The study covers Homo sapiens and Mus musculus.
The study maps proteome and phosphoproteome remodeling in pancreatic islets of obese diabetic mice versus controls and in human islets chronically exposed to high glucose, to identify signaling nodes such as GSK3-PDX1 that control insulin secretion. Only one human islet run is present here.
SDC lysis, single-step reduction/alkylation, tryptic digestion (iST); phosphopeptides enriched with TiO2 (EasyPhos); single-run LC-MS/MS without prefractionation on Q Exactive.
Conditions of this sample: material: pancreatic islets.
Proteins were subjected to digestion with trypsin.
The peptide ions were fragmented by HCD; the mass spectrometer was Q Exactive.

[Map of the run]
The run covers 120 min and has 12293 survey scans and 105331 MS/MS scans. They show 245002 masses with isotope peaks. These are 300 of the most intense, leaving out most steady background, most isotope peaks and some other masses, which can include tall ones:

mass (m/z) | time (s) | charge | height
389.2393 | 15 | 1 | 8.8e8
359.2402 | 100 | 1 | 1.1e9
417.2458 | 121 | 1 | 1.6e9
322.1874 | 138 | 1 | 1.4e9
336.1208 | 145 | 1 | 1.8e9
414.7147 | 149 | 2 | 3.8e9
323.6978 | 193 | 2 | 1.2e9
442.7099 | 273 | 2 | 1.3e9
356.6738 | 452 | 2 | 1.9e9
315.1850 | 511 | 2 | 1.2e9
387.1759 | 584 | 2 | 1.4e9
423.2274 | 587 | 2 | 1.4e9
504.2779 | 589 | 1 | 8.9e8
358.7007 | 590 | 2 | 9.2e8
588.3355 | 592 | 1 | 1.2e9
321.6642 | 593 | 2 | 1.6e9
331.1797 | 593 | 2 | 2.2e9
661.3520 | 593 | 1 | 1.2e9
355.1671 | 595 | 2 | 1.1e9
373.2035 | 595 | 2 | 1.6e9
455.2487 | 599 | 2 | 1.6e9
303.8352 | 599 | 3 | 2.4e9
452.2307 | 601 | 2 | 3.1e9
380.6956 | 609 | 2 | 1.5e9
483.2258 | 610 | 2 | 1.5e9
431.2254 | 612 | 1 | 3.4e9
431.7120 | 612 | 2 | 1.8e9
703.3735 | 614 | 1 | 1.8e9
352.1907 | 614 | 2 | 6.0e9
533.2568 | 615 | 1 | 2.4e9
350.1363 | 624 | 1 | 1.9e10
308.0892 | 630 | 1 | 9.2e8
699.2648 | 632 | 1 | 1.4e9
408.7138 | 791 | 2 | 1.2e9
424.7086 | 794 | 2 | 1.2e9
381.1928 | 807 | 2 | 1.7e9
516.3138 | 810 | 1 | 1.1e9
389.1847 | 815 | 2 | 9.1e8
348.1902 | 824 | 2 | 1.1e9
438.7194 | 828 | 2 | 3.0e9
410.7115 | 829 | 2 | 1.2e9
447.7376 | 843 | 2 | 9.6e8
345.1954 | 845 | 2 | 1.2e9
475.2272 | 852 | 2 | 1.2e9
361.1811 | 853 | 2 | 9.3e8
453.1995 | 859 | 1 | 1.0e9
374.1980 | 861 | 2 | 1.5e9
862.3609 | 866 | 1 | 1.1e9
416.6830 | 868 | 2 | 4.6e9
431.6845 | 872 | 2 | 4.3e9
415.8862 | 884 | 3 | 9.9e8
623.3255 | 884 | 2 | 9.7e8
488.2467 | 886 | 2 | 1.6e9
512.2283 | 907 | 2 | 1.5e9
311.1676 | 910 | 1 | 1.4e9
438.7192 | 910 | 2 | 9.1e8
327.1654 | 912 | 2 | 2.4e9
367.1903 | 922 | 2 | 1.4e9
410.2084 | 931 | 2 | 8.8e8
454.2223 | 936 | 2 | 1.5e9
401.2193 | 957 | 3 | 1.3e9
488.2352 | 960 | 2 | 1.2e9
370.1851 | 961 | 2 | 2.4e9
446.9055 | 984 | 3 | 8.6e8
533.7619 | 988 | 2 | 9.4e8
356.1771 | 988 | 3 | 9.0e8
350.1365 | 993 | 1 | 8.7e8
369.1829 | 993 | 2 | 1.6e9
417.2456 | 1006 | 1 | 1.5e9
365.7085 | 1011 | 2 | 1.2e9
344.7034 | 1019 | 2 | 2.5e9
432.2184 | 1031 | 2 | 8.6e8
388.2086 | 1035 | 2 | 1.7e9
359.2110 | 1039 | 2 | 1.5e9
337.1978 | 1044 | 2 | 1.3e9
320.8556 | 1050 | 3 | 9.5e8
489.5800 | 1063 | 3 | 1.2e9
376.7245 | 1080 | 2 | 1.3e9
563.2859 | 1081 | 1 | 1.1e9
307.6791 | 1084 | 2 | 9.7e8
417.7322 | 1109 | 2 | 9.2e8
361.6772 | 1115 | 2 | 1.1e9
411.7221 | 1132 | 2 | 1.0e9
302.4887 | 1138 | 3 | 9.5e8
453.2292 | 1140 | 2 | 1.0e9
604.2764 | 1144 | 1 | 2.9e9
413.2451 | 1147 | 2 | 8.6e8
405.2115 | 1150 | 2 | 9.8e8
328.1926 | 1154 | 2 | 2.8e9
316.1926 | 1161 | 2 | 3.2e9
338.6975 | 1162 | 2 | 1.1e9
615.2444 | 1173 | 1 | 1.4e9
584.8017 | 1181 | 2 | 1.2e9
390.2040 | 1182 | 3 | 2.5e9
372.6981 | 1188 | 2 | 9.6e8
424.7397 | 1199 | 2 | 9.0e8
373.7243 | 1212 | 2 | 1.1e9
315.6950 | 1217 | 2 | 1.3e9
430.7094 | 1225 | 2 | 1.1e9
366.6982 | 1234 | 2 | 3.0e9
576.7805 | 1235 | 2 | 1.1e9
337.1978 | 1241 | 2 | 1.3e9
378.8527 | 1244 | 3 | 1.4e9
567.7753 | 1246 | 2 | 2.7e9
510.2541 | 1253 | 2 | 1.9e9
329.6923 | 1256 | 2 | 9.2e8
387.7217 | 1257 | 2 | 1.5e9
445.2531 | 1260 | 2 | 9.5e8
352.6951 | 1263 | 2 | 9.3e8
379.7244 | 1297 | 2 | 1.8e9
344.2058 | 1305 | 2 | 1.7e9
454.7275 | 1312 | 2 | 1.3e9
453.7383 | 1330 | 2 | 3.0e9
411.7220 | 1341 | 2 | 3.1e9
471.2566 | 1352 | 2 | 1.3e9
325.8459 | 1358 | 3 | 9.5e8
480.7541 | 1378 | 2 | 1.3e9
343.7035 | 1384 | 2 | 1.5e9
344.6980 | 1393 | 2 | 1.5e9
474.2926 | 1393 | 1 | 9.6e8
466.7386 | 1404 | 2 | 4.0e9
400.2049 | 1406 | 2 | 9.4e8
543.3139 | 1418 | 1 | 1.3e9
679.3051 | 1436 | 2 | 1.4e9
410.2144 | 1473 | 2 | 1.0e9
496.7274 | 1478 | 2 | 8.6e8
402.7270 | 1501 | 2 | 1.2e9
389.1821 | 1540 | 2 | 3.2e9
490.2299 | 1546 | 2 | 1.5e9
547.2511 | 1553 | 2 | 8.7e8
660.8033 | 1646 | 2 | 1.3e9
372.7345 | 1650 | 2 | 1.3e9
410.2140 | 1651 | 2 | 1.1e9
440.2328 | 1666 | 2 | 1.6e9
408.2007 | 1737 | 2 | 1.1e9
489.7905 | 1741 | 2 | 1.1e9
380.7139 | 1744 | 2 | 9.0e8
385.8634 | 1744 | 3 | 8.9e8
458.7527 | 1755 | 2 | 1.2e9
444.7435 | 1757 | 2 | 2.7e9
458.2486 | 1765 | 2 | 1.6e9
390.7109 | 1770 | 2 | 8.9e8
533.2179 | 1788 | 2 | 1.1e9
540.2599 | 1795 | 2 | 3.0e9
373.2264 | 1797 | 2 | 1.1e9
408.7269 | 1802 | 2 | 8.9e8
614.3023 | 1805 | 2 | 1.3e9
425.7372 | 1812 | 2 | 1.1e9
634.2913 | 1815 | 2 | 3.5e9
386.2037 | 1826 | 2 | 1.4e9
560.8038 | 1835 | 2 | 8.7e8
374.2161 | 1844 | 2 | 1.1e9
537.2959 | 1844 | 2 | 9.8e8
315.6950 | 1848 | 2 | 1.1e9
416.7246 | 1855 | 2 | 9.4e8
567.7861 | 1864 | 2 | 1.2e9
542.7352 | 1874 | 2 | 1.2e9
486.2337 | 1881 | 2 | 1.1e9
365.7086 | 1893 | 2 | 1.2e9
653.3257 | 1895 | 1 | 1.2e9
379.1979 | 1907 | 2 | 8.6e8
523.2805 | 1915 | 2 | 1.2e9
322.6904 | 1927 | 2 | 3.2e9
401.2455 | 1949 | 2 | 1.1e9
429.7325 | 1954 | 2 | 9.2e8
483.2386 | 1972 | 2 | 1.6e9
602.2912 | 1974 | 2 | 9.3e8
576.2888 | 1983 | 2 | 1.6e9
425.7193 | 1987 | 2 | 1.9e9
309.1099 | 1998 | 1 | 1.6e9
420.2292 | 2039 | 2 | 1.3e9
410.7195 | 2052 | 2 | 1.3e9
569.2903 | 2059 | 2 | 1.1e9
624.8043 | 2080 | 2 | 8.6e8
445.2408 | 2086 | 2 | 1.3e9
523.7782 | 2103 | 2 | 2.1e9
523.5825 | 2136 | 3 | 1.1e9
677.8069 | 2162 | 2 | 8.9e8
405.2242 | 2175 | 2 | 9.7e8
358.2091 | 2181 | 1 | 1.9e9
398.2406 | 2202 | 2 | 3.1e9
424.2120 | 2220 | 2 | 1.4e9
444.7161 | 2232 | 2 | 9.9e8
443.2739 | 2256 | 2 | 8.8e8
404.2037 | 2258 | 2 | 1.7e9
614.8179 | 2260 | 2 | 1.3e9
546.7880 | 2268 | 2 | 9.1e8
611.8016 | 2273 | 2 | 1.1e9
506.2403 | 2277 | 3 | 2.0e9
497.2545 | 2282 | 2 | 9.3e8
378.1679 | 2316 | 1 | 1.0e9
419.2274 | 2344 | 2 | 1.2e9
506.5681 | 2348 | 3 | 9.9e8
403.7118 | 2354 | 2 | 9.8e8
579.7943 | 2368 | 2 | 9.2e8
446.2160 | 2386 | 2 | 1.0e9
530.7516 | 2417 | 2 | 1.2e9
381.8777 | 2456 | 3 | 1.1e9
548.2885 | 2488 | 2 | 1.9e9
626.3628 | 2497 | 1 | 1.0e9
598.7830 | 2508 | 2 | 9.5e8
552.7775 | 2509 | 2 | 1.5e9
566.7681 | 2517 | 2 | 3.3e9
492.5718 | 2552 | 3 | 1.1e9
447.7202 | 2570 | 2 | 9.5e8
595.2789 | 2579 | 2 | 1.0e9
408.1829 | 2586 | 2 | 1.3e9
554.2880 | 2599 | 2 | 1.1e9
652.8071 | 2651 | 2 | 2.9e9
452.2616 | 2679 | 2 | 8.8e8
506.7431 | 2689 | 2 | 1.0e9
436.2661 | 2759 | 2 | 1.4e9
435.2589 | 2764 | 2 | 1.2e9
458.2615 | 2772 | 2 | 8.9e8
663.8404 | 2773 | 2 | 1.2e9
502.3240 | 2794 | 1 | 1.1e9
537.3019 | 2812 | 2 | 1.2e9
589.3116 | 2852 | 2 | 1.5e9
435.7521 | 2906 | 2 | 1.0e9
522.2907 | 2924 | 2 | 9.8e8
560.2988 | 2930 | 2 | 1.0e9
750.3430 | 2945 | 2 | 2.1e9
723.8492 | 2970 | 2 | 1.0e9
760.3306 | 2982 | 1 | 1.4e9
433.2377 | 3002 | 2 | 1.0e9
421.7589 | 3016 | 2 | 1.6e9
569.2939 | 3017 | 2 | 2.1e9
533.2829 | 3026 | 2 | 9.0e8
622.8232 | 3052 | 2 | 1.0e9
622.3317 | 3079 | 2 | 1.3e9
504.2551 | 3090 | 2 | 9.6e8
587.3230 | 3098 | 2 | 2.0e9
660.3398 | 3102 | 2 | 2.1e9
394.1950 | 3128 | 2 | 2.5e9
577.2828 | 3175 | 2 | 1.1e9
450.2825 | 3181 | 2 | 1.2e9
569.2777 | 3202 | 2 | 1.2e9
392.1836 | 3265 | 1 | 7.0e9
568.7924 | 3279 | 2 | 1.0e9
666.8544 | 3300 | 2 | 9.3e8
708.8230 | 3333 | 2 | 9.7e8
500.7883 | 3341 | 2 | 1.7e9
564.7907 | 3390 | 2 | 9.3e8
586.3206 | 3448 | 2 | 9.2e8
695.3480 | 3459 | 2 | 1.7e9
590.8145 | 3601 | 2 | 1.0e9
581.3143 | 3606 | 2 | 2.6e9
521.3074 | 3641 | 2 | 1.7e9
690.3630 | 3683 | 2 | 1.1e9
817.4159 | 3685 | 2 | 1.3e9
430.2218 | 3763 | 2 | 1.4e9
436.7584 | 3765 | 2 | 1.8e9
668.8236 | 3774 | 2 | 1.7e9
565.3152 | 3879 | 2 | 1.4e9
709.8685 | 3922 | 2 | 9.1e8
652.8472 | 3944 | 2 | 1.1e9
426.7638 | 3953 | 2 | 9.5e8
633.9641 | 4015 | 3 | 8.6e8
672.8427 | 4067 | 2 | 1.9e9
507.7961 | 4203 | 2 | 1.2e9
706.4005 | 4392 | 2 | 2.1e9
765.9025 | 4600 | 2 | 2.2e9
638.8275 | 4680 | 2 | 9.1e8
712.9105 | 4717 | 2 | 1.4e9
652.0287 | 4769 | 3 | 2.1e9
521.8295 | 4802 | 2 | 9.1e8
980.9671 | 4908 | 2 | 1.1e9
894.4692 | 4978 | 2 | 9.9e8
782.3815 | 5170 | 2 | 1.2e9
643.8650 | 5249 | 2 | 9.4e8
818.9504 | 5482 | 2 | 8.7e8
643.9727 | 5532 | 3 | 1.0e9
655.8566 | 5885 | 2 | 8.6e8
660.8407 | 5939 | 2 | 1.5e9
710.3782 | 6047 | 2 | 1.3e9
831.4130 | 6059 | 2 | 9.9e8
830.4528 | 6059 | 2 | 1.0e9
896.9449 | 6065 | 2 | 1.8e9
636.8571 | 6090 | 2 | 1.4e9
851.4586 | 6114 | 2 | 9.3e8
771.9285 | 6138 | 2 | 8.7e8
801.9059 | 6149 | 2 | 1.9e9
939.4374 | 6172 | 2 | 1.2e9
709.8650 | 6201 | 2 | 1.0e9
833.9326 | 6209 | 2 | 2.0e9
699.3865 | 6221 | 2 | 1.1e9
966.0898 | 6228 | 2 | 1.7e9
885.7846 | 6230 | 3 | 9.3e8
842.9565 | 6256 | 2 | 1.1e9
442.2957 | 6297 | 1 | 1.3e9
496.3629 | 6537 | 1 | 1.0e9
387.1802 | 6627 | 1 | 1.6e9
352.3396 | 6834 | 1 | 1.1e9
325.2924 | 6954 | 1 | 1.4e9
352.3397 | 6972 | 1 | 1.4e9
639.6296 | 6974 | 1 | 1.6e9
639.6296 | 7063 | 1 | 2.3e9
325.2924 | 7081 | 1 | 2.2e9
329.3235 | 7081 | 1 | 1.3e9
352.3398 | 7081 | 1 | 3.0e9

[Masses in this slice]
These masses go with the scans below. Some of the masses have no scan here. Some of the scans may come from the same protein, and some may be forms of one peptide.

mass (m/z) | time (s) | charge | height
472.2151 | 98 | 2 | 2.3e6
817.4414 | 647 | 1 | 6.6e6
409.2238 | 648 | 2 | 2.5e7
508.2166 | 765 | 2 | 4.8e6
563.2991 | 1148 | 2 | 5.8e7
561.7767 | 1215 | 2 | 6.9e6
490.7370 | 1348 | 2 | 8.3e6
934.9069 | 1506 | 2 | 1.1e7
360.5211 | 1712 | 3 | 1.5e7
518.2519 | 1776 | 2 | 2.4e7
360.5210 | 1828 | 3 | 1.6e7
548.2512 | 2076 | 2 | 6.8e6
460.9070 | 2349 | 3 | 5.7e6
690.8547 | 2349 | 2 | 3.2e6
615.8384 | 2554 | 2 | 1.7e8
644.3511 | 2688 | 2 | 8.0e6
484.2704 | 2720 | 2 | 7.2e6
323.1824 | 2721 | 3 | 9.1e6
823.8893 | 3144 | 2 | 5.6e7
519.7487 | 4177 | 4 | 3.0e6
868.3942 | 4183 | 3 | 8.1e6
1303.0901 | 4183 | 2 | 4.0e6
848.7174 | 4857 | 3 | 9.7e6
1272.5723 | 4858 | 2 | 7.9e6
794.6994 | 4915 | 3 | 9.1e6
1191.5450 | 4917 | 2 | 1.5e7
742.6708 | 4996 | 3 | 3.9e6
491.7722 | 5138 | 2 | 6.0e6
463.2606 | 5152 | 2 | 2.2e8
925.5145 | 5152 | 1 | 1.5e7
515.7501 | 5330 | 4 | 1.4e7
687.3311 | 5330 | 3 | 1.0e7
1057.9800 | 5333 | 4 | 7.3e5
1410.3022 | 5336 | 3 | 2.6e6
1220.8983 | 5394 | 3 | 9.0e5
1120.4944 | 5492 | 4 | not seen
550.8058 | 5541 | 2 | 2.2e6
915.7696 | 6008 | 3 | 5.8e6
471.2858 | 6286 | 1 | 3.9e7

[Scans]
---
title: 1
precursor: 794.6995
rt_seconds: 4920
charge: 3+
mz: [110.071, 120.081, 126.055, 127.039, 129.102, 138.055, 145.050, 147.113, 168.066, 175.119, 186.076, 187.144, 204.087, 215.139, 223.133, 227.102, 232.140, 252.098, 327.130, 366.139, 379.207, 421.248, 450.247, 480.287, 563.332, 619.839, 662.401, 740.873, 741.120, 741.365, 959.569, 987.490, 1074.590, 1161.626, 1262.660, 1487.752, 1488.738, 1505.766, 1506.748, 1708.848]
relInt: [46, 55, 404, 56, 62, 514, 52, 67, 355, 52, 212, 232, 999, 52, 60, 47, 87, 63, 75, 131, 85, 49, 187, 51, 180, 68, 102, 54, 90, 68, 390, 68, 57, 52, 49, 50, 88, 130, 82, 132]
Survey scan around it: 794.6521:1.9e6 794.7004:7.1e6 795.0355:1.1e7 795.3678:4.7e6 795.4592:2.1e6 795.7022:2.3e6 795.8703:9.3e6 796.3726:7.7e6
Rank 1: ENTSDPSLVIAFGR plus an N-glycan near 876 Da; its composition is open
Confidence: 0.90
From: Lysosome-associated membrane glycoprotein 1 (LAMP1, P11279)
Peak identities:
  175.119 y1
  232.140 y2
  379.207 y3
  450.247 y4
  563.332 y5
  662.401 y6
  959.569 y9
  480.287 y9^2
  1074.590 y10
  1161.626 y11
  1262.660 y12
  327.130 b3-18
  138.055 HexNAc fragment
  168.066 HexNAc-2H2O
  186.076 HexNAc-H2O
  204.087 HexNAc
  366.139 HexHexNAc
  1505.766 Y0
  1708.848 Y1
  120.081 F immonium

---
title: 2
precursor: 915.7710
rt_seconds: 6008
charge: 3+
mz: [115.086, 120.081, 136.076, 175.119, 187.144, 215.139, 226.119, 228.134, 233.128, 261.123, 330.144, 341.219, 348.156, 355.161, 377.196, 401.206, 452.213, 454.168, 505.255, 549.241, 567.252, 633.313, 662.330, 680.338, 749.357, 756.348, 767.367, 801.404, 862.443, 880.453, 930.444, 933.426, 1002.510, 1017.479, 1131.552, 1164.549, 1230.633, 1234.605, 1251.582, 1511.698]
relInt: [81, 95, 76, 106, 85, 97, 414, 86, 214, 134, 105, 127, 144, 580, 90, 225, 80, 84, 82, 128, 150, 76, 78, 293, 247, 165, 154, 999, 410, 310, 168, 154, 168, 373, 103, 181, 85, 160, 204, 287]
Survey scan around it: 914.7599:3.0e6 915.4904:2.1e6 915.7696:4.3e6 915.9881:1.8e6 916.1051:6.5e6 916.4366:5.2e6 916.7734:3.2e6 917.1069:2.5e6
Rank 1: N[Deamidated]HNSLLSLPQEPYSFSEPAQQAMR
Confidence: 0.85
Other contenders: NHN[Deamidated]SLLSLPQEPYSFSEPAQQAMR (0.10)
The site of the modification is ambiguous.
From: Lysosomal alpha-glucosidase (GAA, P10253)
Peak identities under the best match:
  175.119 y1
  377.196 y3
  505.255 y4
  633.313 y5
  801.404 y7
  401.206 y7^2
  930.444 y8
  1017.479 y9
  1164.549 y10
  1251.582 y11
  1511.698 y13
  756.348 y13^2
  933.426 y16^2
  454.168 b4
  567.252 b5
  680.338 b6
  767.367 b7
  880.453 b8
  1234.605 b11
  549.241 b5-18
  662.330 b6-18
  749.357 b7-18
  862.443 b8-18
  226.119 int. PQ
  233.128 int. PY-28
  261.123 int. PY
  330.144 int. PYS-18
  348.156 int. PYS
  355.161 int. PQE
  452.213 int. PQEP
  120.081 F immonium
  136.076 Y immonium

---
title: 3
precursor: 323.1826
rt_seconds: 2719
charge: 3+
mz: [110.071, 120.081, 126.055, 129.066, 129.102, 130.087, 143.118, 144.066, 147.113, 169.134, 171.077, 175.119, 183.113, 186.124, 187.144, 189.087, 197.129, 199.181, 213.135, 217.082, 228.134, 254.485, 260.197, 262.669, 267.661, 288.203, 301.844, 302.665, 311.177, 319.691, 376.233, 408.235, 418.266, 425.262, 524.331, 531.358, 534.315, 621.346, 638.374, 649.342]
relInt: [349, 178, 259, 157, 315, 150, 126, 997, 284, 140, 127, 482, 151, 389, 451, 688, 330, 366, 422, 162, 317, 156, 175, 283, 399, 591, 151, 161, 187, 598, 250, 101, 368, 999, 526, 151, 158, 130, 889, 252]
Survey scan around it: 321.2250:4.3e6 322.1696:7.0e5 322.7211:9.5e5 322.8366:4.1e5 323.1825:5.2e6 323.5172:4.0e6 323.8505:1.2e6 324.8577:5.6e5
Rank 1: DTINVHLR
Confidence: 0.99
From: Lysosomal alpha-glucosidase (GAA, P10253)
Peak identities:
  175.119 y1
  288.203 y2
  425.262 y3
  213.135 y3^2
  524.331 y4
  262.669 y4^2
  638.374 y5
  319.691 y5^2
  376.233 y6^2
  217.082 b2
  408.235 y3-17
  621.346 y5-17
  311.177 y5-17^2
  189.087 a2
  228.134 int. IN
  110.071 H immonium

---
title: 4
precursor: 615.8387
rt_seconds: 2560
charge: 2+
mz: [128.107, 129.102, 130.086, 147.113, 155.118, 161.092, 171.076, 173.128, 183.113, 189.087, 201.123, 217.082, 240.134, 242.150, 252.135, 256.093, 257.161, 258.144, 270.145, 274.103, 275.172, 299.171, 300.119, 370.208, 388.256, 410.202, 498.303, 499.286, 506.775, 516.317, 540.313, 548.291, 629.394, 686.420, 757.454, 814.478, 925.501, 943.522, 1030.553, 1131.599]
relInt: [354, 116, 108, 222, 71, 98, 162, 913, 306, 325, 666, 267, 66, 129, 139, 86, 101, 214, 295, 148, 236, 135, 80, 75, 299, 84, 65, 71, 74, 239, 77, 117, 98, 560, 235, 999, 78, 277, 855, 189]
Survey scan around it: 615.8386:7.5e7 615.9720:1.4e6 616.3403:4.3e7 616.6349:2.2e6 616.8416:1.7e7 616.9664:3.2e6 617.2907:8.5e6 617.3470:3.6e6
Rank 1: VTSEGAGLQLQK
Confidence: 0.99
From: Lysosomal alpha-glucosidase (GAA, P10253)
Peak identities:
  147.113 y1
  275.172 y2
  388.256 y3
  516.317 y4
  629.394 y5
  686.420 y6
  757.454 y7
  814.478 y8
  943.522 y9
  1030.553 y10
  1131.599 y11
  201.123 b2
  129.102 y1-18
  130.086 y1-17
  257.161 y2-18
  258.144 y2-17
  498.303 y4-18
  499.286 y4-17
  506.775 y10-18^2
  183.113 b2-18
  270.145 b3-18
  173.128 a2
  161.092 int. TS-28
  171.076 int. TS-18
  189.087 int. TS
  217.082 int. SE
  242.150 int. LQ
  256.093 int. SEG-18
  274.103 int. SEG
  299.171 int. GLQ
  370.208 int. QLQ

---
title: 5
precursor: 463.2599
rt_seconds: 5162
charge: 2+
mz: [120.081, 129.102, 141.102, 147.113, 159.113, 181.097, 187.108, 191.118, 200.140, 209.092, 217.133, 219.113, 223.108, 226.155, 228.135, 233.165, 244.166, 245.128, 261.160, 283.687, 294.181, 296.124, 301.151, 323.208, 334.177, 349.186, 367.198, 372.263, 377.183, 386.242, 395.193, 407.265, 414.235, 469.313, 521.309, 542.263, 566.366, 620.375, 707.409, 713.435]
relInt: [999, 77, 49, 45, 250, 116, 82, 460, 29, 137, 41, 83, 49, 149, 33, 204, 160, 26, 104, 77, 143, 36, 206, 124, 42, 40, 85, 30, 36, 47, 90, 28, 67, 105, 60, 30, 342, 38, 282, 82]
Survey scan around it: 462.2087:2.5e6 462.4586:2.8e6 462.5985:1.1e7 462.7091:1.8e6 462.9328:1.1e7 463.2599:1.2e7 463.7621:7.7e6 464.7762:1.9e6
Rank 1: AFSVNIFK
Confidence: 0.99
From: Lysosome-associated membrane glycoprotein 1 (LAMP1, P11279)
Peak identities:
  147.113 y1
  294.181 y2
  407.265 y3
  521.309 y4
  261.160 y4^2
  620.375 y5
  707.409 y6
  219.113 b2
  129.102 y1-18
  191.118 a2
  159.113 int. SV-28
  187.108 int. SV
  200.140 int. NI-28
  228.135 int. NI
  301.151 int. SVN
  334.177 int. FSV
  414.235 int. SVNI
  120.081 F immonium

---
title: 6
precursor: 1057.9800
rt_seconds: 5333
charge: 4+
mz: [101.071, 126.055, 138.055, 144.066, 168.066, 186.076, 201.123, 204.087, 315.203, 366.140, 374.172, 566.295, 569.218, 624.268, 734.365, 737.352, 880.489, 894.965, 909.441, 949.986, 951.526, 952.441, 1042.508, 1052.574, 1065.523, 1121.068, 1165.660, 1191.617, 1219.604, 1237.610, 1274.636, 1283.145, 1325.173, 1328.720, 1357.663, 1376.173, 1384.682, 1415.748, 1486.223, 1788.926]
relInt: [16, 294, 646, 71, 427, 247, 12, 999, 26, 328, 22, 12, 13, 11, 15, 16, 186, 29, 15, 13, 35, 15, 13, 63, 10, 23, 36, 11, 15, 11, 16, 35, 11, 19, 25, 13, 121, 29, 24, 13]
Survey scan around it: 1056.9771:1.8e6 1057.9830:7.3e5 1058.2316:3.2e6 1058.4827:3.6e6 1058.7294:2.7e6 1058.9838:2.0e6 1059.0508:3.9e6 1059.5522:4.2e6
Rank 1: no reliable match

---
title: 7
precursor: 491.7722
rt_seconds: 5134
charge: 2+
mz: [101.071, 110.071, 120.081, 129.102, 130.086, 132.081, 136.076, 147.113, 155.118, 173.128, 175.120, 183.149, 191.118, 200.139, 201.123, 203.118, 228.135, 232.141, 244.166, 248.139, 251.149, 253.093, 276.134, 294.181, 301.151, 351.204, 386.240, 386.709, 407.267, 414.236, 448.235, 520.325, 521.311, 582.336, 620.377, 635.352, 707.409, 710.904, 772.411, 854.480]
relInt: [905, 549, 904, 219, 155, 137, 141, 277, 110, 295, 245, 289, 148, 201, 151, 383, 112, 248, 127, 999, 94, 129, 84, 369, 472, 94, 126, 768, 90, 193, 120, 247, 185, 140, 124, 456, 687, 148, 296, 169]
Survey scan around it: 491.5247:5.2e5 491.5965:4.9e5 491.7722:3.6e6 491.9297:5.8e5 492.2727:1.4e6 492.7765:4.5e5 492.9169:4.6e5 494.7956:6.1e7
Compared with scan 5, the neutral mass is about 57.02 Da heavier. Recurring here: scan 5's y1, y2, y3, y4, y5 and y6. Shifted by that mass: that scan's b2 to 276.134.
Rank 1: [Carbamidomethyl]-AFSVNIFK
Confidence: 0.85
Other contenders: anything else (0.15)
From: Lysosome-associated membrane glycoprotein 1 (LAMP1, P11279)
Peak identities:
  147.113 y1
  294.181 y2
  407.267 y3
  521.311 y4
  620.377 y5
  707.409 y6
  854.480 y7
  276.134 b2
  129.102 y1-18
  130.086 y1-17
  101.071 a1
  248.139 a2
  200.139 int. NI-28
  228.135 int. NI
  301.151 int. SVN
  414.236 int. SVNI
  120.081 F immonium

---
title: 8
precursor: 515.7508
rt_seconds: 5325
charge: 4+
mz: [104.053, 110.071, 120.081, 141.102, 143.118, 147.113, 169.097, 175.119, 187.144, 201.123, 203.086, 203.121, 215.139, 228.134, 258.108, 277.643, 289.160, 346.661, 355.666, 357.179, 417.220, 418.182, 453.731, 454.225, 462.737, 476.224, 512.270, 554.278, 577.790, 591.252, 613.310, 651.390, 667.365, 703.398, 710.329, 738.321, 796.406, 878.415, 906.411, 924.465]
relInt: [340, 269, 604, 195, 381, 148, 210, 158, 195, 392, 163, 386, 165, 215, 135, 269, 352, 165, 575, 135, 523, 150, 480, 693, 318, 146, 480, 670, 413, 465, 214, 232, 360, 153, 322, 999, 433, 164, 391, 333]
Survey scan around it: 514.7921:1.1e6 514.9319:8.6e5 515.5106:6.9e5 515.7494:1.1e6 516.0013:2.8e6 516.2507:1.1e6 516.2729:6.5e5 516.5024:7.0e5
Rank 1: DGFRDFPAMVQELHQGGR
Confidence: 0.99
From: Lysosomal alpha-glucosidase (GAA, P10253)
Peak identities:
  175.119 y1
  289.160 y3
  417.220 y4
  554.278 y5
  277.643 y5^2
  667.365 y6
  796.406 y7
  924.465 y8
  462.737 y8^2
  512.270 y9^2
  577.790 y10^2
  613.310 y11^2
  476.224 b4
  591.252 b5
  738.321 b6
  906.411 b8
  453.731 y8-18^2
  454.225 y8-17^2
  710.329 a6
  878.415 a8
  141.102 int. PA-28
  169.097 int. PA
  203.086 int. AM
  228.134 int. VQ
  258.108 int. QE
  357.179 int. VQE
  104.053 M immonium
  110.071 H immonium
  120.081 F immonium

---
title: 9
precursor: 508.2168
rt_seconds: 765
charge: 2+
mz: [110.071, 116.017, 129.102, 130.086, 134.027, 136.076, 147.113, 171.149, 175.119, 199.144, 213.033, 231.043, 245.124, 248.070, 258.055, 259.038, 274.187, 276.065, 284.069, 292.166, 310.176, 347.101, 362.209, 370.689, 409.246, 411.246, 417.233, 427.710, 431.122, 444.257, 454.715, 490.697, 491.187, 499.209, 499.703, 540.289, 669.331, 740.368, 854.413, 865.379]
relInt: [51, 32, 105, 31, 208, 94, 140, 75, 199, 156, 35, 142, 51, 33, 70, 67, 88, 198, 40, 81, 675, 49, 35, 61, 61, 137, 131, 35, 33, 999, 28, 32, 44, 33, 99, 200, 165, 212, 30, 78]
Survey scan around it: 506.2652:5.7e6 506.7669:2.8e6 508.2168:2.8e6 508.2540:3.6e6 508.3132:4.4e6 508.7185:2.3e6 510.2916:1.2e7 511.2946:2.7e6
Rank 1: C[Carbamidomethyl]N[Deamidated]AEEHVR
Confidence: 0.99
From: Lysosome-associated membrane glycoprotein 1 (LAMP1, P11279)
Peak identities:
  175.119 y1
  274.187 y2
  411.246 y3
  540.289 y4
  669.331 y5
  740.368 y6
  370.689 y6^2
  276.065 b2
  347.101 b3
  258.055 b2-18
  259.038 b2-17
  248.070 a2
  499.209 precursor-18^2
  499.703 precursor-17^2
  110.071 H immonium

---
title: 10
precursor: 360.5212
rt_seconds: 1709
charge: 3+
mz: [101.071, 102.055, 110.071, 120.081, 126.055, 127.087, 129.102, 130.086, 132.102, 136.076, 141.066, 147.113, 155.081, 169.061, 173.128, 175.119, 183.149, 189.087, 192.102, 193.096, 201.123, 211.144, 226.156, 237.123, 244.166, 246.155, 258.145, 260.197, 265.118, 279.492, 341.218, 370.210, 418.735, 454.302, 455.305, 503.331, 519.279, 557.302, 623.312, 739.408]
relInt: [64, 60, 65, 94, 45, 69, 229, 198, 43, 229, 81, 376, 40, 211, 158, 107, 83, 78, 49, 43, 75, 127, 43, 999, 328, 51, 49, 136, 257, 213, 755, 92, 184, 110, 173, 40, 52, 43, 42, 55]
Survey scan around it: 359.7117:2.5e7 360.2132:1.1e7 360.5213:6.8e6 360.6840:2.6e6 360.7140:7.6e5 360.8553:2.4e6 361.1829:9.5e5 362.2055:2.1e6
Rank 1: EGGPN[Deamidated]NHLLK
Confidence: 0.45
Other contenders: EGGPNN[Deamidated]HLLK (0.35); anything else (0.20)
The site of the modification is ambiguous.
From: Carboxypeptidase E (CPE, P16870)
Peak identities under the best match:
  147.113 y1
  260.197 y2
  739.408 y6
  370.210 y6^2
  418.735 y7^2
  279.492 y7^3
  129.102 y1-18
  130.086 y1-17
  169.061 b2-18
  102.055 a1
  110.071 H immonium

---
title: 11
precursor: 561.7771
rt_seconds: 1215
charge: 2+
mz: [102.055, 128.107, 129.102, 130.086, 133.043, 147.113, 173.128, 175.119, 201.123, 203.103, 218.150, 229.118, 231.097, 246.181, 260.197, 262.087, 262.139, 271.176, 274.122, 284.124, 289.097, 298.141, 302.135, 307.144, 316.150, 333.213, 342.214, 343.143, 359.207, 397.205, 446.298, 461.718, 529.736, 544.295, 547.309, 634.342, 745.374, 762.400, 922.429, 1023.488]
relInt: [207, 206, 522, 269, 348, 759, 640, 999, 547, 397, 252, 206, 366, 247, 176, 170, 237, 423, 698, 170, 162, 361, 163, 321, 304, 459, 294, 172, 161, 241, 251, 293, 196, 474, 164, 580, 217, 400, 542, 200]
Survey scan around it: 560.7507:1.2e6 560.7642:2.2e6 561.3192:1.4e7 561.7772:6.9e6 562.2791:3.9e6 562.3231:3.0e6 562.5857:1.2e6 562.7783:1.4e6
Rank 1: VTC[Carbamidomethyl]QSSELAK
Confidence: 0.99
From: Alpha-1,6-mannosylglycoprotein 6-beta-N-acetylglucosaminyltransferase A (MGAT5, Q09328)
Peak identities:
  147.113 y1
  218.150 y2
  547.309 y5
  634.342 y6
  762.400 y7
  922.429 y8
  461.718 y8^2
  201.123 b2
  129.102 y1-18
  130.086 y1-17
  745.374 y7-17
  343.143 b3-18
  173.128 a2
  102.055 E immonium
  133.043 C(cam) immonium

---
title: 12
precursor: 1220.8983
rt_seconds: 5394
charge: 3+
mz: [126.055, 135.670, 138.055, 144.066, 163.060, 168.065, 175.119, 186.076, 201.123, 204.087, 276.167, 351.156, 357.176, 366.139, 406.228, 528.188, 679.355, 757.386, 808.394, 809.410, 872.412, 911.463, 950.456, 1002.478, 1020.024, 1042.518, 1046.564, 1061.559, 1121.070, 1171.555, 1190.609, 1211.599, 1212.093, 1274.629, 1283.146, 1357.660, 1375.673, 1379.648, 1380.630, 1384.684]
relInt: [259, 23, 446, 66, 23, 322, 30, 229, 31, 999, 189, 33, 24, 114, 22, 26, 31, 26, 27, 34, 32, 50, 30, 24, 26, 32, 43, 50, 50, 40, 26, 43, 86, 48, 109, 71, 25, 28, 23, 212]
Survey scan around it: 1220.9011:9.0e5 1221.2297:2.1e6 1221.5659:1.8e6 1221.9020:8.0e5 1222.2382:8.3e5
Rank 1: DLQGNPIAN[Glycan:HexNAc3Hex3]ATISVEGIDHDVTSAK
Confidence: 0.90
From: Carboxypeptidase E (CPE, P16870)
Peak identities:
  406.228 y4
  757.386 y7
  872.412 y8
  1042.518 y10
  1171.555 y11
  1357.660 y13
  357.176 b3
  809.410 b8
  1190.609 b12-18
  201.123 a2
  138.055 HexNAc fragment
  144.066 HexNAc fragment
  168.065 HexNAc-2H2O
  186.076 HexNAc-H2O
  204.087 HexNAc
  366.139 HexHexNAc
  528.188 Hex2HexNAc
  1283.146 Y0^2
  1384.684 Y1^2

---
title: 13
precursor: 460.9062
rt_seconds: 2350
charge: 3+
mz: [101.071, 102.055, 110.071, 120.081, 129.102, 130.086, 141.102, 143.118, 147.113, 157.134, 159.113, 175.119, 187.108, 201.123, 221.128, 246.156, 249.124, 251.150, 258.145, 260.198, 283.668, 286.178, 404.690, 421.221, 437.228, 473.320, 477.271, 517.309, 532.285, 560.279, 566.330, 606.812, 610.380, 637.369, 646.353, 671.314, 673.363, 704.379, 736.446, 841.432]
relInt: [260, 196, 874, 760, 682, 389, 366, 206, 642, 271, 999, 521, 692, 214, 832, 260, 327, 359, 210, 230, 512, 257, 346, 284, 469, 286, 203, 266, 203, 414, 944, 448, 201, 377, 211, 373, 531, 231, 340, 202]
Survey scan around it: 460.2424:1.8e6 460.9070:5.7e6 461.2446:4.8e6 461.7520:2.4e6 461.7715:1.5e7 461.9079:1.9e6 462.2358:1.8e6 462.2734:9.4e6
Rank 1: APGGASVHNAMQLK
Confidence: 0.90
From: ADP-ribosylhydrolase ARH1 (ADPRH, P54922)
Peak identities:
  147.113 y1
  260.198 y2
  704.379 y6
  841.432 y7
  421.221 y7^2
  606.812 y12^2
  437.228 y13^3
  129.102 y1-18
  130.086 y1-17
  141.102 a2
  258.145 int. ASV
  101.071 Q immonium
  110.071 H immonium

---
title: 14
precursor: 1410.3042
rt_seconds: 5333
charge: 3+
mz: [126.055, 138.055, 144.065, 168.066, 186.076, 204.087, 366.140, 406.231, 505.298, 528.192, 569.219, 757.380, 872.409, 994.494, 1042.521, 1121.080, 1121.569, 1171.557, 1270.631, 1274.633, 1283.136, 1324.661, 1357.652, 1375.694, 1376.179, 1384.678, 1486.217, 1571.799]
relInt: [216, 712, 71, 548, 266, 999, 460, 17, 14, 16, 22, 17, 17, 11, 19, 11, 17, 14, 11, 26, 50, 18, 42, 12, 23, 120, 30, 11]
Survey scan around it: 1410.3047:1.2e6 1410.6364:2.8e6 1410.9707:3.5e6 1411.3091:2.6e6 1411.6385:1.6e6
Rank 1: DLQGNPIAN[Glycan:HexNAc5Hex4]ATISVEGIDHDVTSAK
Confidence: 0.90
From: Carboxypeptidase E (CPE, P16870)
Peak identities:
  406.231 y4
  505.298 y5
  757.380 y7
  872.409 y8
  1042.521 y10
  1171.557 y11
  1270.631 y12
  1357.652 y13
  1571.799 y15
  994.494 b10
  138.055 HexNAc fragment
  144.065 HexNAc fragment
  168.066 HexNAc-2H2O
  186.076 HexNAc-H2O
  204.087 HexNAc
  366.140 HexHexNAc
  528.192 Hex2HexNAc
  1283.136 Y0^2
  1384.678 Y1^2
  1486.217 Y2^2

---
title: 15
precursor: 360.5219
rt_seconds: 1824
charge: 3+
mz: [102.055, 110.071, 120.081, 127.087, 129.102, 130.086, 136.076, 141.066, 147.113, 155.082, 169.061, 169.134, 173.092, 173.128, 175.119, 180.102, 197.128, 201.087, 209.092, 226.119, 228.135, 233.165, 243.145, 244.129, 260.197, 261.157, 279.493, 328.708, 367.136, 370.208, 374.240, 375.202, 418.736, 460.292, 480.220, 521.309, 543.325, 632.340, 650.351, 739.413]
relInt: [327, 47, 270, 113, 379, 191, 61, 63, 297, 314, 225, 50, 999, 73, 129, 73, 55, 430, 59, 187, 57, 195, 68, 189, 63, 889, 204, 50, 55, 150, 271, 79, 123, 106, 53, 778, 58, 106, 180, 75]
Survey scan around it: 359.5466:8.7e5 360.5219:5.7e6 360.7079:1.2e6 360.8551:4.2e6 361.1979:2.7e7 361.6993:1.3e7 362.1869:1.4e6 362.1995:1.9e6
Rank 1: EGGPN[Deamidated]NHLLK
Confidence: 0.45
Other contenders: EGGPNN[Deamidated]HLLK (0.30); anything else (0.25)
The site of the modification is ambiguous.
From: Carboxypeptidase E (CPE, P16870), if the peptide is right
Peak identities under the best match:
  147.113 y1
  260.197 y2
  739.413 y6
  370.208 y6^2
  418.736 y7^2
  279.493 y7^3
  129.102 y1-18
  130.086 y1-17
  169.061 b2-18
  102.055 a1
  110.071 H immonium

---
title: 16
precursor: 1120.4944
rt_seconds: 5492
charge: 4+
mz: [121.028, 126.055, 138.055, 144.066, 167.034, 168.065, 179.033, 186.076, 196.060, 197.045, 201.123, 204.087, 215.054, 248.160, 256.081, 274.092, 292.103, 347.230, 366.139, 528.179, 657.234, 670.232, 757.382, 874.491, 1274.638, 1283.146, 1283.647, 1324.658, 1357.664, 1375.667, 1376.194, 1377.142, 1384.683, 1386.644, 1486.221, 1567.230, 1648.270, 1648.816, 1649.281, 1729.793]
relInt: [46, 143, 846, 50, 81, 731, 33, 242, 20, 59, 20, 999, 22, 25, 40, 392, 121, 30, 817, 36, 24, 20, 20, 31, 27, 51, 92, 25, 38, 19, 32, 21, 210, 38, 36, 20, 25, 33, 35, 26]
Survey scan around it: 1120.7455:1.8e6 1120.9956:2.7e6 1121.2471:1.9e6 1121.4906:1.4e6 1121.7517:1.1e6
Rank 1: none found

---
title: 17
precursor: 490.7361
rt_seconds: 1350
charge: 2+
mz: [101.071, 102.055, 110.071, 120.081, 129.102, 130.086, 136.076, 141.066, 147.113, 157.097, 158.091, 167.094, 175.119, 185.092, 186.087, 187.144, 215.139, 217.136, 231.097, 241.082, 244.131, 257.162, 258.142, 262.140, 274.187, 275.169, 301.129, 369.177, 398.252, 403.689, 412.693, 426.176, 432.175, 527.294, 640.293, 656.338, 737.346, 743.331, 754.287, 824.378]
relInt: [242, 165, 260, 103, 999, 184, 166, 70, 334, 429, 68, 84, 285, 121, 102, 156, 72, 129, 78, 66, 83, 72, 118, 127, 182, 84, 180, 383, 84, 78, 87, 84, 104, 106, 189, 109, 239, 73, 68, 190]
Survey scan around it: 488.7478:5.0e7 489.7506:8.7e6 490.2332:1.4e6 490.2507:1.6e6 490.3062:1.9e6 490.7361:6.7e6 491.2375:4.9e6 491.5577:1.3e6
Rank 1: GVSPSNYEK
Confidence: 0.98
From: ADP-ribosylhydrolase ARH1 (ADPRH, P54922)
Peak identities:
  147.113 y1
  640.293 y5
  737.346 y6
  369.177 y6^2
  824.378 y7
  412.693 y7^2
  157.097 b2
  244.131 b3
  130.086 y1-17
  258.142 y2-18
  403.689 y7-18^2
  129.102 a2
  185.092 int. SP
  102.055 E immonium
  136.076 Y immonium

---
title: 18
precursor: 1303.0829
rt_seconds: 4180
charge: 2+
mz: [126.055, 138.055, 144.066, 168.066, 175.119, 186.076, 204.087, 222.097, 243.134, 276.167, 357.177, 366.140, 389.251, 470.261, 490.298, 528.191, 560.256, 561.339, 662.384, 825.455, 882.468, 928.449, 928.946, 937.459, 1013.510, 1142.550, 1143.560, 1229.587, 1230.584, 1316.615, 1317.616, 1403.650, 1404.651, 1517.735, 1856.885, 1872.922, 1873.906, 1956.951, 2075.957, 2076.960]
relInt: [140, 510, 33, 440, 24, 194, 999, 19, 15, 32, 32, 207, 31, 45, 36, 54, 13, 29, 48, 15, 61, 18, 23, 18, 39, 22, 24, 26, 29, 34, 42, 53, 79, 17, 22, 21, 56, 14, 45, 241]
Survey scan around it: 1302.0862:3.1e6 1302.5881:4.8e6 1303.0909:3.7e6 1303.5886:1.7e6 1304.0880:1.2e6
Rank 1: not identified

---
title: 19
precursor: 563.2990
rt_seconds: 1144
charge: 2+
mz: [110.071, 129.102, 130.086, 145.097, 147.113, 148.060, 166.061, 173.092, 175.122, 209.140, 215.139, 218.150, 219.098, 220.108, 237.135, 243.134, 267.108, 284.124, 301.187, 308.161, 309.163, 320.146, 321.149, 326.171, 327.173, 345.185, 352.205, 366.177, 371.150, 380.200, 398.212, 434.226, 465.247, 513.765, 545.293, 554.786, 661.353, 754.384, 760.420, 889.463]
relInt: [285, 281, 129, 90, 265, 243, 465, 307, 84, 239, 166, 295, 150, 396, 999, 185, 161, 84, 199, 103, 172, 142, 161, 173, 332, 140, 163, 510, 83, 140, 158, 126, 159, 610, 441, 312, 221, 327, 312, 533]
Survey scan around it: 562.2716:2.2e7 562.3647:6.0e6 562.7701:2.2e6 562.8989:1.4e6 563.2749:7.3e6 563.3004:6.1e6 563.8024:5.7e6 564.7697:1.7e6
Rank 1: HVEVEKQQ[Deamidated]K
Confidence: 0.60
Other contenders: VHEVEKQQ[Deamidated]K (0.20); HVEVEKQ[Deamidated]QK (0.20)
From: E3 SUMO-protein ligase ZNF451 (ZNF451, Q9Y4E5), if the peptide is right
Peak identities under the best match:
  147.113 y1
  661.353 y5
  760.420 y6
  889.463 y7
  237.135 b2
  366.177 b3
  465.247 b4
  129.102 y1-18
  130.086 y1-17
  209.140 a2
  554.786 precursor-17^2
  110.071 H immonium

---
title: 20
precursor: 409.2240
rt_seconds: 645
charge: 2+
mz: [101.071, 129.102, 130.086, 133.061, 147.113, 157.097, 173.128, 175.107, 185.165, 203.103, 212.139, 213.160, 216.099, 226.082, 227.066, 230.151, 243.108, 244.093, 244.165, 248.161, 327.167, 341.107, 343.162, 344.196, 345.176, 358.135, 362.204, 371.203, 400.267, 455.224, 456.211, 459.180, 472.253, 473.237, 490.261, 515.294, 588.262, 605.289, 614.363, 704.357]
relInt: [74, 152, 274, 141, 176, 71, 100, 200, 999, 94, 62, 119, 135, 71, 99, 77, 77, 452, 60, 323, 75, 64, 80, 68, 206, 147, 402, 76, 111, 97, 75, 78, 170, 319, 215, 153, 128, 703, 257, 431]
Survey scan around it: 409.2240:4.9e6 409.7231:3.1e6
Rank 1: IVDQNTK
Confidence: 0.99
From: Carboxypeptidase E (CPE, P16870)
Peak identities:
  147.113 y1
  248.161 y2
  362.204 y3
  490.261 y4
  605.289 y5
  704.357 y6
  213.160 b2
  129.102 y1-18
  130.086 y1-17
  230.151 y2-18
  344.196 y3-18
  345.176 y3-17
  472.253 y4-18
  473.237 y4-17
  588.262 y5-17
  185.165 a2
  216.099 int. NT
  243.108 int. QN
  244.093 int. DQ
  343.162 int. VDQ
  358.135 int. DQN
  459.180 int. DQNT
  101.071 Q immonium

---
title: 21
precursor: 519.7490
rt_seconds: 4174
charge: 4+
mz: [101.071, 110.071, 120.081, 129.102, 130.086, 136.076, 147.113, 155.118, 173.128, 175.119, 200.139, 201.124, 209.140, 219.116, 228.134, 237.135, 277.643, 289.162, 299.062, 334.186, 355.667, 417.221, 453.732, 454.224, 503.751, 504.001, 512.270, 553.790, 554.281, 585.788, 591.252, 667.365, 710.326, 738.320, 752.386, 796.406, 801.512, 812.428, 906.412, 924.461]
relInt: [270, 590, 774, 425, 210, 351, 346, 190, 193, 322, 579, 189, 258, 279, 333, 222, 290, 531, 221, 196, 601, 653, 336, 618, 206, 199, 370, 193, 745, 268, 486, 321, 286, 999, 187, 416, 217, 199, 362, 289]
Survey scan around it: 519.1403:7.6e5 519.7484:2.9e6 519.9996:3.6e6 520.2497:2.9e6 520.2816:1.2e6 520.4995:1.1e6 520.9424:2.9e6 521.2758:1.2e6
Against scan 8, the neutral mass is about 15.99 Da heavier. The peaks in common include that scan's y3, y4, y5, y5^2, y6, y7, y8 and y9^2. Moved by the same mass, divided by the ion's charge: that scan's y10^2 to 585.788.
Rank 1: DGFRDFPAM[Oxidation]VQELHQGGR
Confidence: 0.99
From: Lysosomal alpha-glucosidase (GAA, P10253)
Peak identities:
  175.119 y1
  289.162 y3
  417.221 y4
  554.281 y5
  277.643 y5^2
  667.365 y6
  334.186 y6^2
  796.406 y7
  924.461 y8
  512.270 y9^2
  585.788 y10^2
  591.252 b5
  738.320 b6
  906.412 b8
  453.732 y8-18^2
  454.224 y8-17^2
  553.790 y10-64^2
  710.326 a6
  503.751 precursor-64^4
  200.139 int. VQ-28
  228.134 int. VQ
  101.071 Q immonium
  110.071 H immonium
  120.081 F immonium
  504.001 precursor-64^4 isotope

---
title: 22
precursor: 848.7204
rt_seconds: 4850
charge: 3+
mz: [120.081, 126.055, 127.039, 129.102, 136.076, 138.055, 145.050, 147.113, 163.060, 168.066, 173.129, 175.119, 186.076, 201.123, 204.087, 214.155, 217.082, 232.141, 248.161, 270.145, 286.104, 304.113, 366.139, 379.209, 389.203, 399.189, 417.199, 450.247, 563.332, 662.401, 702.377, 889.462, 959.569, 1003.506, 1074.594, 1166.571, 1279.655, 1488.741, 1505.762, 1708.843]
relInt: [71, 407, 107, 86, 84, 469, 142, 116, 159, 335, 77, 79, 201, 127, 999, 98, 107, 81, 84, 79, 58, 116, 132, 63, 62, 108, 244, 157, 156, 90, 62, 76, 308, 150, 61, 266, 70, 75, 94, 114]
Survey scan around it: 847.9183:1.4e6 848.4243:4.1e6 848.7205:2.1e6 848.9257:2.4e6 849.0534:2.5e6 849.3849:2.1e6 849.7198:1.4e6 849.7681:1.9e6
Rank 1: ENTSDPSLVIAFGR carrying about 1038 Da of N-glycan of unsettled composition
Confidence: 0.90
From: Lysosome-associated membrane glycoprotein 1 (LAMP1, P11279)
Peak identities:
  175.119 y1
  232.141 y2
  379.209 y3
  450.247 y4
  563.332 y5
  662.401 y6
  959.569 y9
  1074.594 y10
  138.055 HexNAc fragment
  168.066 HexNAc-2H2O
  186.076 HexNAc-H2O
  204.087 HexNAc
  366.139 HexHexNAc
  1505.762 Y0
  1708.843 Y1
  173.129 int. SL-28
  201.123 int. SL
  286.104 int. TSD-18
  304.113 int. TSD
  120.081 F immonium

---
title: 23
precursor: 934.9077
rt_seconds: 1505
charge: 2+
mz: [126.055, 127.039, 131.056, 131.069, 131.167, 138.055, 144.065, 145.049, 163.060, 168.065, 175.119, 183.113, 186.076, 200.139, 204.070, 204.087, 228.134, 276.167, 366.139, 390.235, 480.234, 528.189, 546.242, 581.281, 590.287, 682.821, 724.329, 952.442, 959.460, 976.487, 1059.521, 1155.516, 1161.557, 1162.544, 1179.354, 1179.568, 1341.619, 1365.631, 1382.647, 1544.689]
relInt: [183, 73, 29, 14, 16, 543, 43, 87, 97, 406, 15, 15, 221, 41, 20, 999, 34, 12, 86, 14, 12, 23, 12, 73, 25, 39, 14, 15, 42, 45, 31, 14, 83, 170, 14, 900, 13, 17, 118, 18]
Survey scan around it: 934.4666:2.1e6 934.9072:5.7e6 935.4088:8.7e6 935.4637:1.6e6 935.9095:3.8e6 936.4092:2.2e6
Rank 1: QVVEN[Glycan:HexNAc2Hex3]MTR
Confidence: 0.90
From: Lysosomal alpha-glucosidase (GAA, P10253)
Peak identities:
  175.119 y1
  276.167 y2
  228.134 b2
  200.139 a2
  138.055 HexNAc fragment
  144.065 HexNAc fragment
  168.065 HexNAc-2H2O
  186.076 HexNAc-H2O
  204.087 HexNAc
  366.139 HexHexNAc
  528.189 Hex2HexNAc
  590.287 Y1^2
  976.487 Y0
  1179.568 Y1
  1382.647 Y2
  1544.689 Y3

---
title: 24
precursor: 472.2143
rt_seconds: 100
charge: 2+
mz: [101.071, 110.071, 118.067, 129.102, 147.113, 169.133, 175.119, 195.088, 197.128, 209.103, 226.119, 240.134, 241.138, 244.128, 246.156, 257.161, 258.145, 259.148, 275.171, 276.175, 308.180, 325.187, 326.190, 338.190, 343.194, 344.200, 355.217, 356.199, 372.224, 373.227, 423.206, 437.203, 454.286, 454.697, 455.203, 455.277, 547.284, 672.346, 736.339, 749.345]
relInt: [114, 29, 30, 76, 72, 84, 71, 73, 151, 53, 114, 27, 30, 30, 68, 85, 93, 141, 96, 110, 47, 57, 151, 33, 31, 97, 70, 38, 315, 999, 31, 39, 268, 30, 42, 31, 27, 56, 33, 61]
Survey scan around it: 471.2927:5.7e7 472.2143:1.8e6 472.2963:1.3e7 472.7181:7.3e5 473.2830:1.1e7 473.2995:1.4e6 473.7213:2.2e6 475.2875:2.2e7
Rank 1: GHSDTEAAR
Confidence: 0.90
From: E3 SUMO-protein ligase ZNF451 (ZNF451, Q9Y4E5)
Peak identities:
  175.119 y1
  246.156 y2
  547.284 y5
  749.345 y7
  195.088 b2
  110.071 H immonium

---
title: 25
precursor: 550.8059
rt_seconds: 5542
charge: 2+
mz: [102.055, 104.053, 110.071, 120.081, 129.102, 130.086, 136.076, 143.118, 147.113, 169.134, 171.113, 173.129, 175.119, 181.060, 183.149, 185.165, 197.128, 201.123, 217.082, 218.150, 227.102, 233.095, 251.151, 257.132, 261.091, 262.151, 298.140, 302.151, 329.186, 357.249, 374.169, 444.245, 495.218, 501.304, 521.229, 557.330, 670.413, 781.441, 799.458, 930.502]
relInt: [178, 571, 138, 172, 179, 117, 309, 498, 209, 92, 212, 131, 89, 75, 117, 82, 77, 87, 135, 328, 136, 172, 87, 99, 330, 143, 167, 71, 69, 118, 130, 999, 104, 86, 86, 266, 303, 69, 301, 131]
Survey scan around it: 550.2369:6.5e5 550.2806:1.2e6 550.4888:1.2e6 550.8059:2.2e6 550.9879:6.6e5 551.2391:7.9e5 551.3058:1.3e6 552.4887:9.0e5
Rank 1: GLMELLPEAK
Confidence: 0.99
From: ADP-ribosylhydrolase ARH1 (ADPRH, P54922)
Peak identities:
  147.113 y1
  218.150 y2
  444.245 y4
  557.330 y5
  670.413 y6
  799.458 y7
  930.502 y8
  171.113 b2
  302.151 b3
  129.102 y1-18
  130.086 y1-17
  201.123 y2-17
  329.186 y3-18
  781.441 y7-18
  143.118 a2
  227.102 int. PE
  233.095 int. ME-28
  261.091 int. ME
  298.140 int. PEA
  102.055 E immonium
  104.053 M immonium

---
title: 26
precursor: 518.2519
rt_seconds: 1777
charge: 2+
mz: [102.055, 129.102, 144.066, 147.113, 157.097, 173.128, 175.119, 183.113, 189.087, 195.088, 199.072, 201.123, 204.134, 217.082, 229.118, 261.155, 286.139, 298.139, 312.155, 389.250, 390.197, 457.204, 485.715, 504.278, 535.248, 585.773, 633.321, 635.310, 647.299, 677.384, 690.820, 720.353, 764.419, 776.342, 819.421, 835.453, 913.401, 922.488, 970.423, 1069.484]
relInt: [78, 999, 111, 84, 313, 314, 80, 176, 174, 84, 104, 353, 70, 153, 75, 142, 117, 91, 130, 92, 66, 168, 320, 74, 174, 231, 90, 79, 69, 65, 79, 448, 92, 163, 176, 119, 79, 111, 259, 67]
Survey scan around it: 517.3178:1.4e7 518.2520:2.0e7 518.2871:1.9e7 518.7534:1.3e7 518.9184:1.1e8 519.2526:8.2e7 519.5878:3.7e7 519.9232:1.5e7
Rank 1: DTVSEDTIR
Confidence: 0.99
From: Ribosome-recycling factor, mitochondrial (MRRF, Q96E11)
Peak identities:
  175.119 y1
  389.250 y3
  504.278 y4
  633.321 y5
  720.353 y6
  819.421 y7
  217.082 b2
  199.072 b2-18
  298.139 b3-18
  189.087 a2
  102.055 E immonium
Probably mixed in: GVEVTVGHEQEEGGK (3+), giving y1 147.113, b2 157.097, y2 204.134, y3 261.155, b3 286.139, y4 390.197, y6 647.299, y7 776.342, y8 913.401, y9 970.423, y10 1069.484

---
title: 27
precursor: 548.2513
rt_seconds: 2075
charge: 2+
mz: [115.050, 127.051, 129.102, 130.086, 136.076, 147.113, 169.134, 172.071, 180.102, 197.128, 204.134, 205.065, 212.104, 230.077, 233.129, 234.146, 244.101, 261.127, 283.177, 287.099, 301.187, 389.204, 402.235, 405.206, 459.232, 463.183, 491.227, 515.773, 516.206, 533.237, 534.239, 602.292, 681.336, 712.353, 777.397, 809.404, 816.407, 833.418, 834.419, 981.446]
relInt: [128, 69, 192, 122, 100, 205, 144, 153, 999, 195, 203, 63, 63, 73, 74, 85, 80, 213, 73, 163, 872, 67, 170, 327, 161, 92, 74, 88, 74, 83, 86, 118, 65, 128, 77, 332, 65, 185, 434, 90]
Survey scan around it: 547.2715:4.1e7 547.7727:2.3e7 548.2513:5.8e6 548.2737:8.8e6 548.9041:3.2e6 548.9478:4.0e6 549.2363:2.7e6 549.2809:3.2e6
Rank 1: GGGDPYSDLSK
Confidence: 0.99
From: Metal transporter CNNM3 (CNNM3, Q8NE01)
Peak identities:
  147.113 y1
  234.146 y2
  712.353 y6
  809.404 y7
  405.206 y7^2
  981.446 y9
  491.227 y9^2
  115.050 b2
  172.071 b3
  287.099 b4
  129.102 y1-18
  130.086 y1-17
  230.077 int. GGD
  463.183 int. DPYS
  136.076 Y immonium

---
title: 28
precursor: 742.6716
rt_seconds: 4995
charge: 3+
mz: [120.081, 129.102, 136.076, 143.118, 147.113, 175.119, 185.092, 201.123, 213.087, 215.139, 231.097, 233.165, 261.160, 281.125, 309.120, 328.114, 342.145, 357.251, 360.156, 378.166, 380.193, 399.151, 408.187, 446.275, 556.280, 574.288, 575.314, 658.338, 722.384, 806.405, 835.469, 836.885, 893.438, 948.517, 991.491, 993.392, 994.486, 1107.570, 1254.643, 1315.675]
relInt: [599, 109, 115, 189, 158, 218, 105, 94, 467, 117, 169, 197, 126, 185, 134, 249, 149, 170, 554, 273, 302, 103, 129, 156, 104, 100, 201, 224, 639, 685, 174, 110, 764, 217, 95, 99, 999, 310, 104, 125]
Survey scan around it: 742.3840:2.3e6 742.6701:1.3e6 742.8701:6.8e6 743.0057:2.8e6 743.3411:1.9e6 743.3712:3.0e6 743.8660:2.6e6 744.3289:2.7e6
Rank 1: SGSAHEYSSSPDDAIFQ[Deamidated]SLAR
Confidence: 0.90
From: Carboxypeptidase E (CPE, P16870)
Peak identities:
  175.119 y1
  446.275 y4
  575.314 y5
  722.384 y6
  835.469 y7
  993.392 b10
  328.114 int. PDD
  399.151 int. PDDA
  120.081 F immonium
  136.076 Y immonium

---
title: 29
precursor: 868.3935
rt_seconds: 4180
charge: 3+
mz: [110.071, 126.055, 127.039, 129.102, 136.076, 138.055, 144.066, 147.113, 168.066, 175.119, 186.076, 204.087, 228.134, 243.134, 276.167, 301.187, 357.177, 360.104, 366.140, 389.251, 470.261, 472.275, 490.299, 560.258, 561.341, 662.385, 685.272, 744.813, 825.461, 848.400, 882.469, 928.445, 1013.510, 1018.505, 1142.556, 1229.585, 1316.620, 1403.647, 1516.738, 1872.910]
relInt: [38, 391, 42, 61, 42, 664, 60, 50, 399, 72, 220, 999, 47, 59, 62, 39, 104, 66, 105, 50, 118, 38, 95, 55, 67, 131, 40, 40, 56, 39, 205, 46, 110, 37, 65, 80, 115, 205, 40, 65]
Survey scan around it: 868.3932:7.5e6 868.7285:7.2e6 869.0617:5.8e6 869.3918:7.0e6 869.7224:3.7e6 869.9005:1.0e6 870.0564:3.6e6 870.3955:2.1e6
Rank 1: no reliable match

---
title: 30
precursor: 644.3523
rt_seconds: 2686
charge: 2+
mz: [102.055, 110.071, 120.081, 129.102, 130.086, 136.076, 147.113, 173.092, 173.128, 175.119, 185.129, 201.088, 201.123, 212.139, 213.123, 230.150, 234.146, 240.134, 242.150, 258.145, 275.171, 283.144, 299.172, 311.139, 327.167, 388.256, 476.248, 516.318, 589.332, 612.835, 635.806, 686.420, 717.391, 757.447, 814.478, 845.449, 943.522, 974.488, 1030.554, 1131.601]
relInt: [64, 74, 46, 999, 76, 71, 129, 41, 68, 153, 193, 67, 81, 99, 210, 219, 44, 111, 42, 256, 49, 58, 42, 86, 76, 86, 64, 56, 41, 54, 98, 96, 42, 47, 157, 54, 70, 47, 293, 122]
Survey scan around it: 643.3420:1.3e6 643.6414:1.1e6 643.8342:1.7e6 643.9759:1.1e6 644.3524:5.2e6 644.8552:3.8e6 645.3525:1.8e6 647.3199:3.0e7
Against scan 4, the neutral mass is about 57.03 Da heavier. The peaks in common include that scan's y2, y3, y4, y6, y8, y9, y10 and y11. Moved by the same mass: scan 4's b2 to 258.145.
Rank 1: [Carbamidomethyl]-VTSEGAGLQLQK
Confidence: 0.85
Other contenders: anything else (0.15)
From: Lysosomal alpha-glucosidase (GAA, P10253)
Peak identities:
  147.113 y1
  275.171 y2
  388.256 y3
  516.318 y4
  686.420 y6
  814.478 y8
  943.522 y9
  1030.554 y10
  1131.601 y11
  258.145 b2
  130.086 y1-17
  240.134 b2-18
  327.167 b3-18
  129.102 a1
  230.150 a2
  242.150 int. LQ
  299.172 int. GLQ
  102.055 E immonium

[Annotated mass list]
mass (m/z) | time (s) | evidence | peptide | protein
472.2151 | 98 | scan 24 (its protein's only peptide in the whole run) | GHSDTEAAR | ZNF451 (rests on one peptide)
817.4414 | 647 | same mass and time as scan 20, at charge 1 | IVDQNTK | CPE
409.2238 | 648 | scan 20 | IVDQNTK | CPE
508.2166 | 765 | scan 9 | C[Carbamidomethyl]N[Deamidated]AEEHVR | LAMP1
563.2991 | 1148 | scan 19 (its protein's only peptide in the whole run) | HVEVEKQQ[Deamidated]K (uncertain) | ZNF451, if the peptide is right (rests on one peptide)
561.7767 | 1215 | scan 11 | VTC[Carbamidomethyl]QSSELAK | MGAT5
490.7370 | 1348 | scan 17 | GVSPSNYEK | ADPRH
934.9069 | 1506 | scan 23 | QVVEN[Glycan:HexNAc2Hex3]MTR | GAA
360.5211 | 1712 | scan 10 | EGGPN[Deamidated]NHLLK (site uncertain) | CPE
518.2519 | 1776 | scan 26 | DTVSEDTIR | MRRF
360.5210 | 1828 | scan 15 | EGGPN[Deamidated]NHLLK (only a guess) | CPE, if the peptide is right
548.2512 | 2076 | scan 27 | GGGDPYSDLSK | CNNM3
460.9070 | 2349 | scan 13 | APGGASVHNAMQLK | ADPRH
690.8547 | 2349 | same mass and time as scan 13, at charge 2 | APGGASVHNAMQLK | ADPRH
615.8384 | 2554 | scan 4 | VTSEGAGLQLQK | GAA
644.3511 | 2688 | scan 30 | [Carbamidomethyl]-VTSEGAGLQLQK | GAA
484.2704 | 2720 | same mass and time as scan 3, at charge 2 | DTINVHLR | GAA
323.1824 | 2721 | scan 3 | DTINVHLR | GAA
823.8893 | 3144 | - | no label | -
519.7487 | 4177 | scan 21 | DGFRDFPAM[Oxidation]VQELHQGGR | GAA
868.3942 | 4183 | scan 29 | no label | -
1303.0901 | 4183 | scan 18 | no label | -
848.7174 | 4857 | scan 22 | ENTSDPSLVIAFGR plus an N-glycan near 1038 Da; its composition is open | LAMP1
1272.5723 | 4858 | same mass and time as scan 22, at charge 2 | ENTSDPSLVIAFGR with an N-glycan of about 1038 Da, composition not settled | LAMP1
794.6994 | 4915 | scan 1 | ENTSDPSLVIAFGR plus an N-glycan near 876 Da; its composition is open | LAMP1
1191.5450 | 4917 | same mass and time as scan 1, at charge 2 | ENTSDPSLVIAFGR plus an N-glycan near 876 Da; its composition is open | LAMP1
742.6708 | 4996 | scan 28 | SGSAHEYSSSPDDAIFQ[Deamidated]SLAR | CPE
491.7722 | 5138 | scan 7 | [Carbamidomethyl]-AFSVNIFK | LAMP1
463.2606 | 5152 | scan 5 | AFSVNIFK | LAMP1
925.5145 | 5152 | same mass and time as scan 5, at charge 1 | AFSVNIFK | LAMP1
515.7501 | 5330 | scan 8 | DGFRDFPAMVQELHQGGR | GAA
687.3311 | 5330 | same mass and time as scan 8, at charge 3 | DGFRDFPAMVQELHQGGR | GAA
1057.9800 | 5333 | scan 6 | no label | -
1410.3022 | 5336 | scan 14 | DLQGNPIAN[Glycan:HexNAc5Hex4]ATISVEGIDHDVTSAK | CPE
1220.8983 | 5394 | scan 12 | DLQGNPIAN[Glycan:HexNAc3Hex3]ATISVEGIDHDVTSAK | CPE
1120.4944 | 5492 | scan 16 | no label | -
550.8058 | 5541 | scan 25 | GLMELLPEAK | ADPRH
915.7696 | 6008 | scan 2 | N[Deamidated]HNSLLSLPQEPYSFSEPAQQAMR (site uncertain) | GAA
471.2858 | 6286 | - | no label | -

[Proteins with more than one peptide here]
- Scans 1, 5, 7, 9 and 22: 3 peptides of Lysosome-associated membrane glycoprotein 1 (LAMP1, P11279). These scans cover residues 83-96, 338-345 and 349-356 of its 417 residues.
- Scans 2, 3, 4, 8, 21, 23 and 30: 5 peptides of Lysosomal alpha-glucosidase (GAA, P10253). These scans cover residues 386-393, 419-436, 673-696, 812-819 and 892-903 of its 952 residues.
- Scans 10, 12, 14, 20 and 28: 4 peptides of Carboxypeptidase E (CPE, P16870). These scans cover residues 204-213, 218-224, 263-283 and 382-406 of its 476 residues. Scan 15 may belong here too.
- Scans 13, 17 and 25: 3 peptides of ADP-ribosylhydrolase ARH1 (ADPRH, P54922). These scans cover residues 98-111, 194-203 and 322-330 of its 357 residues.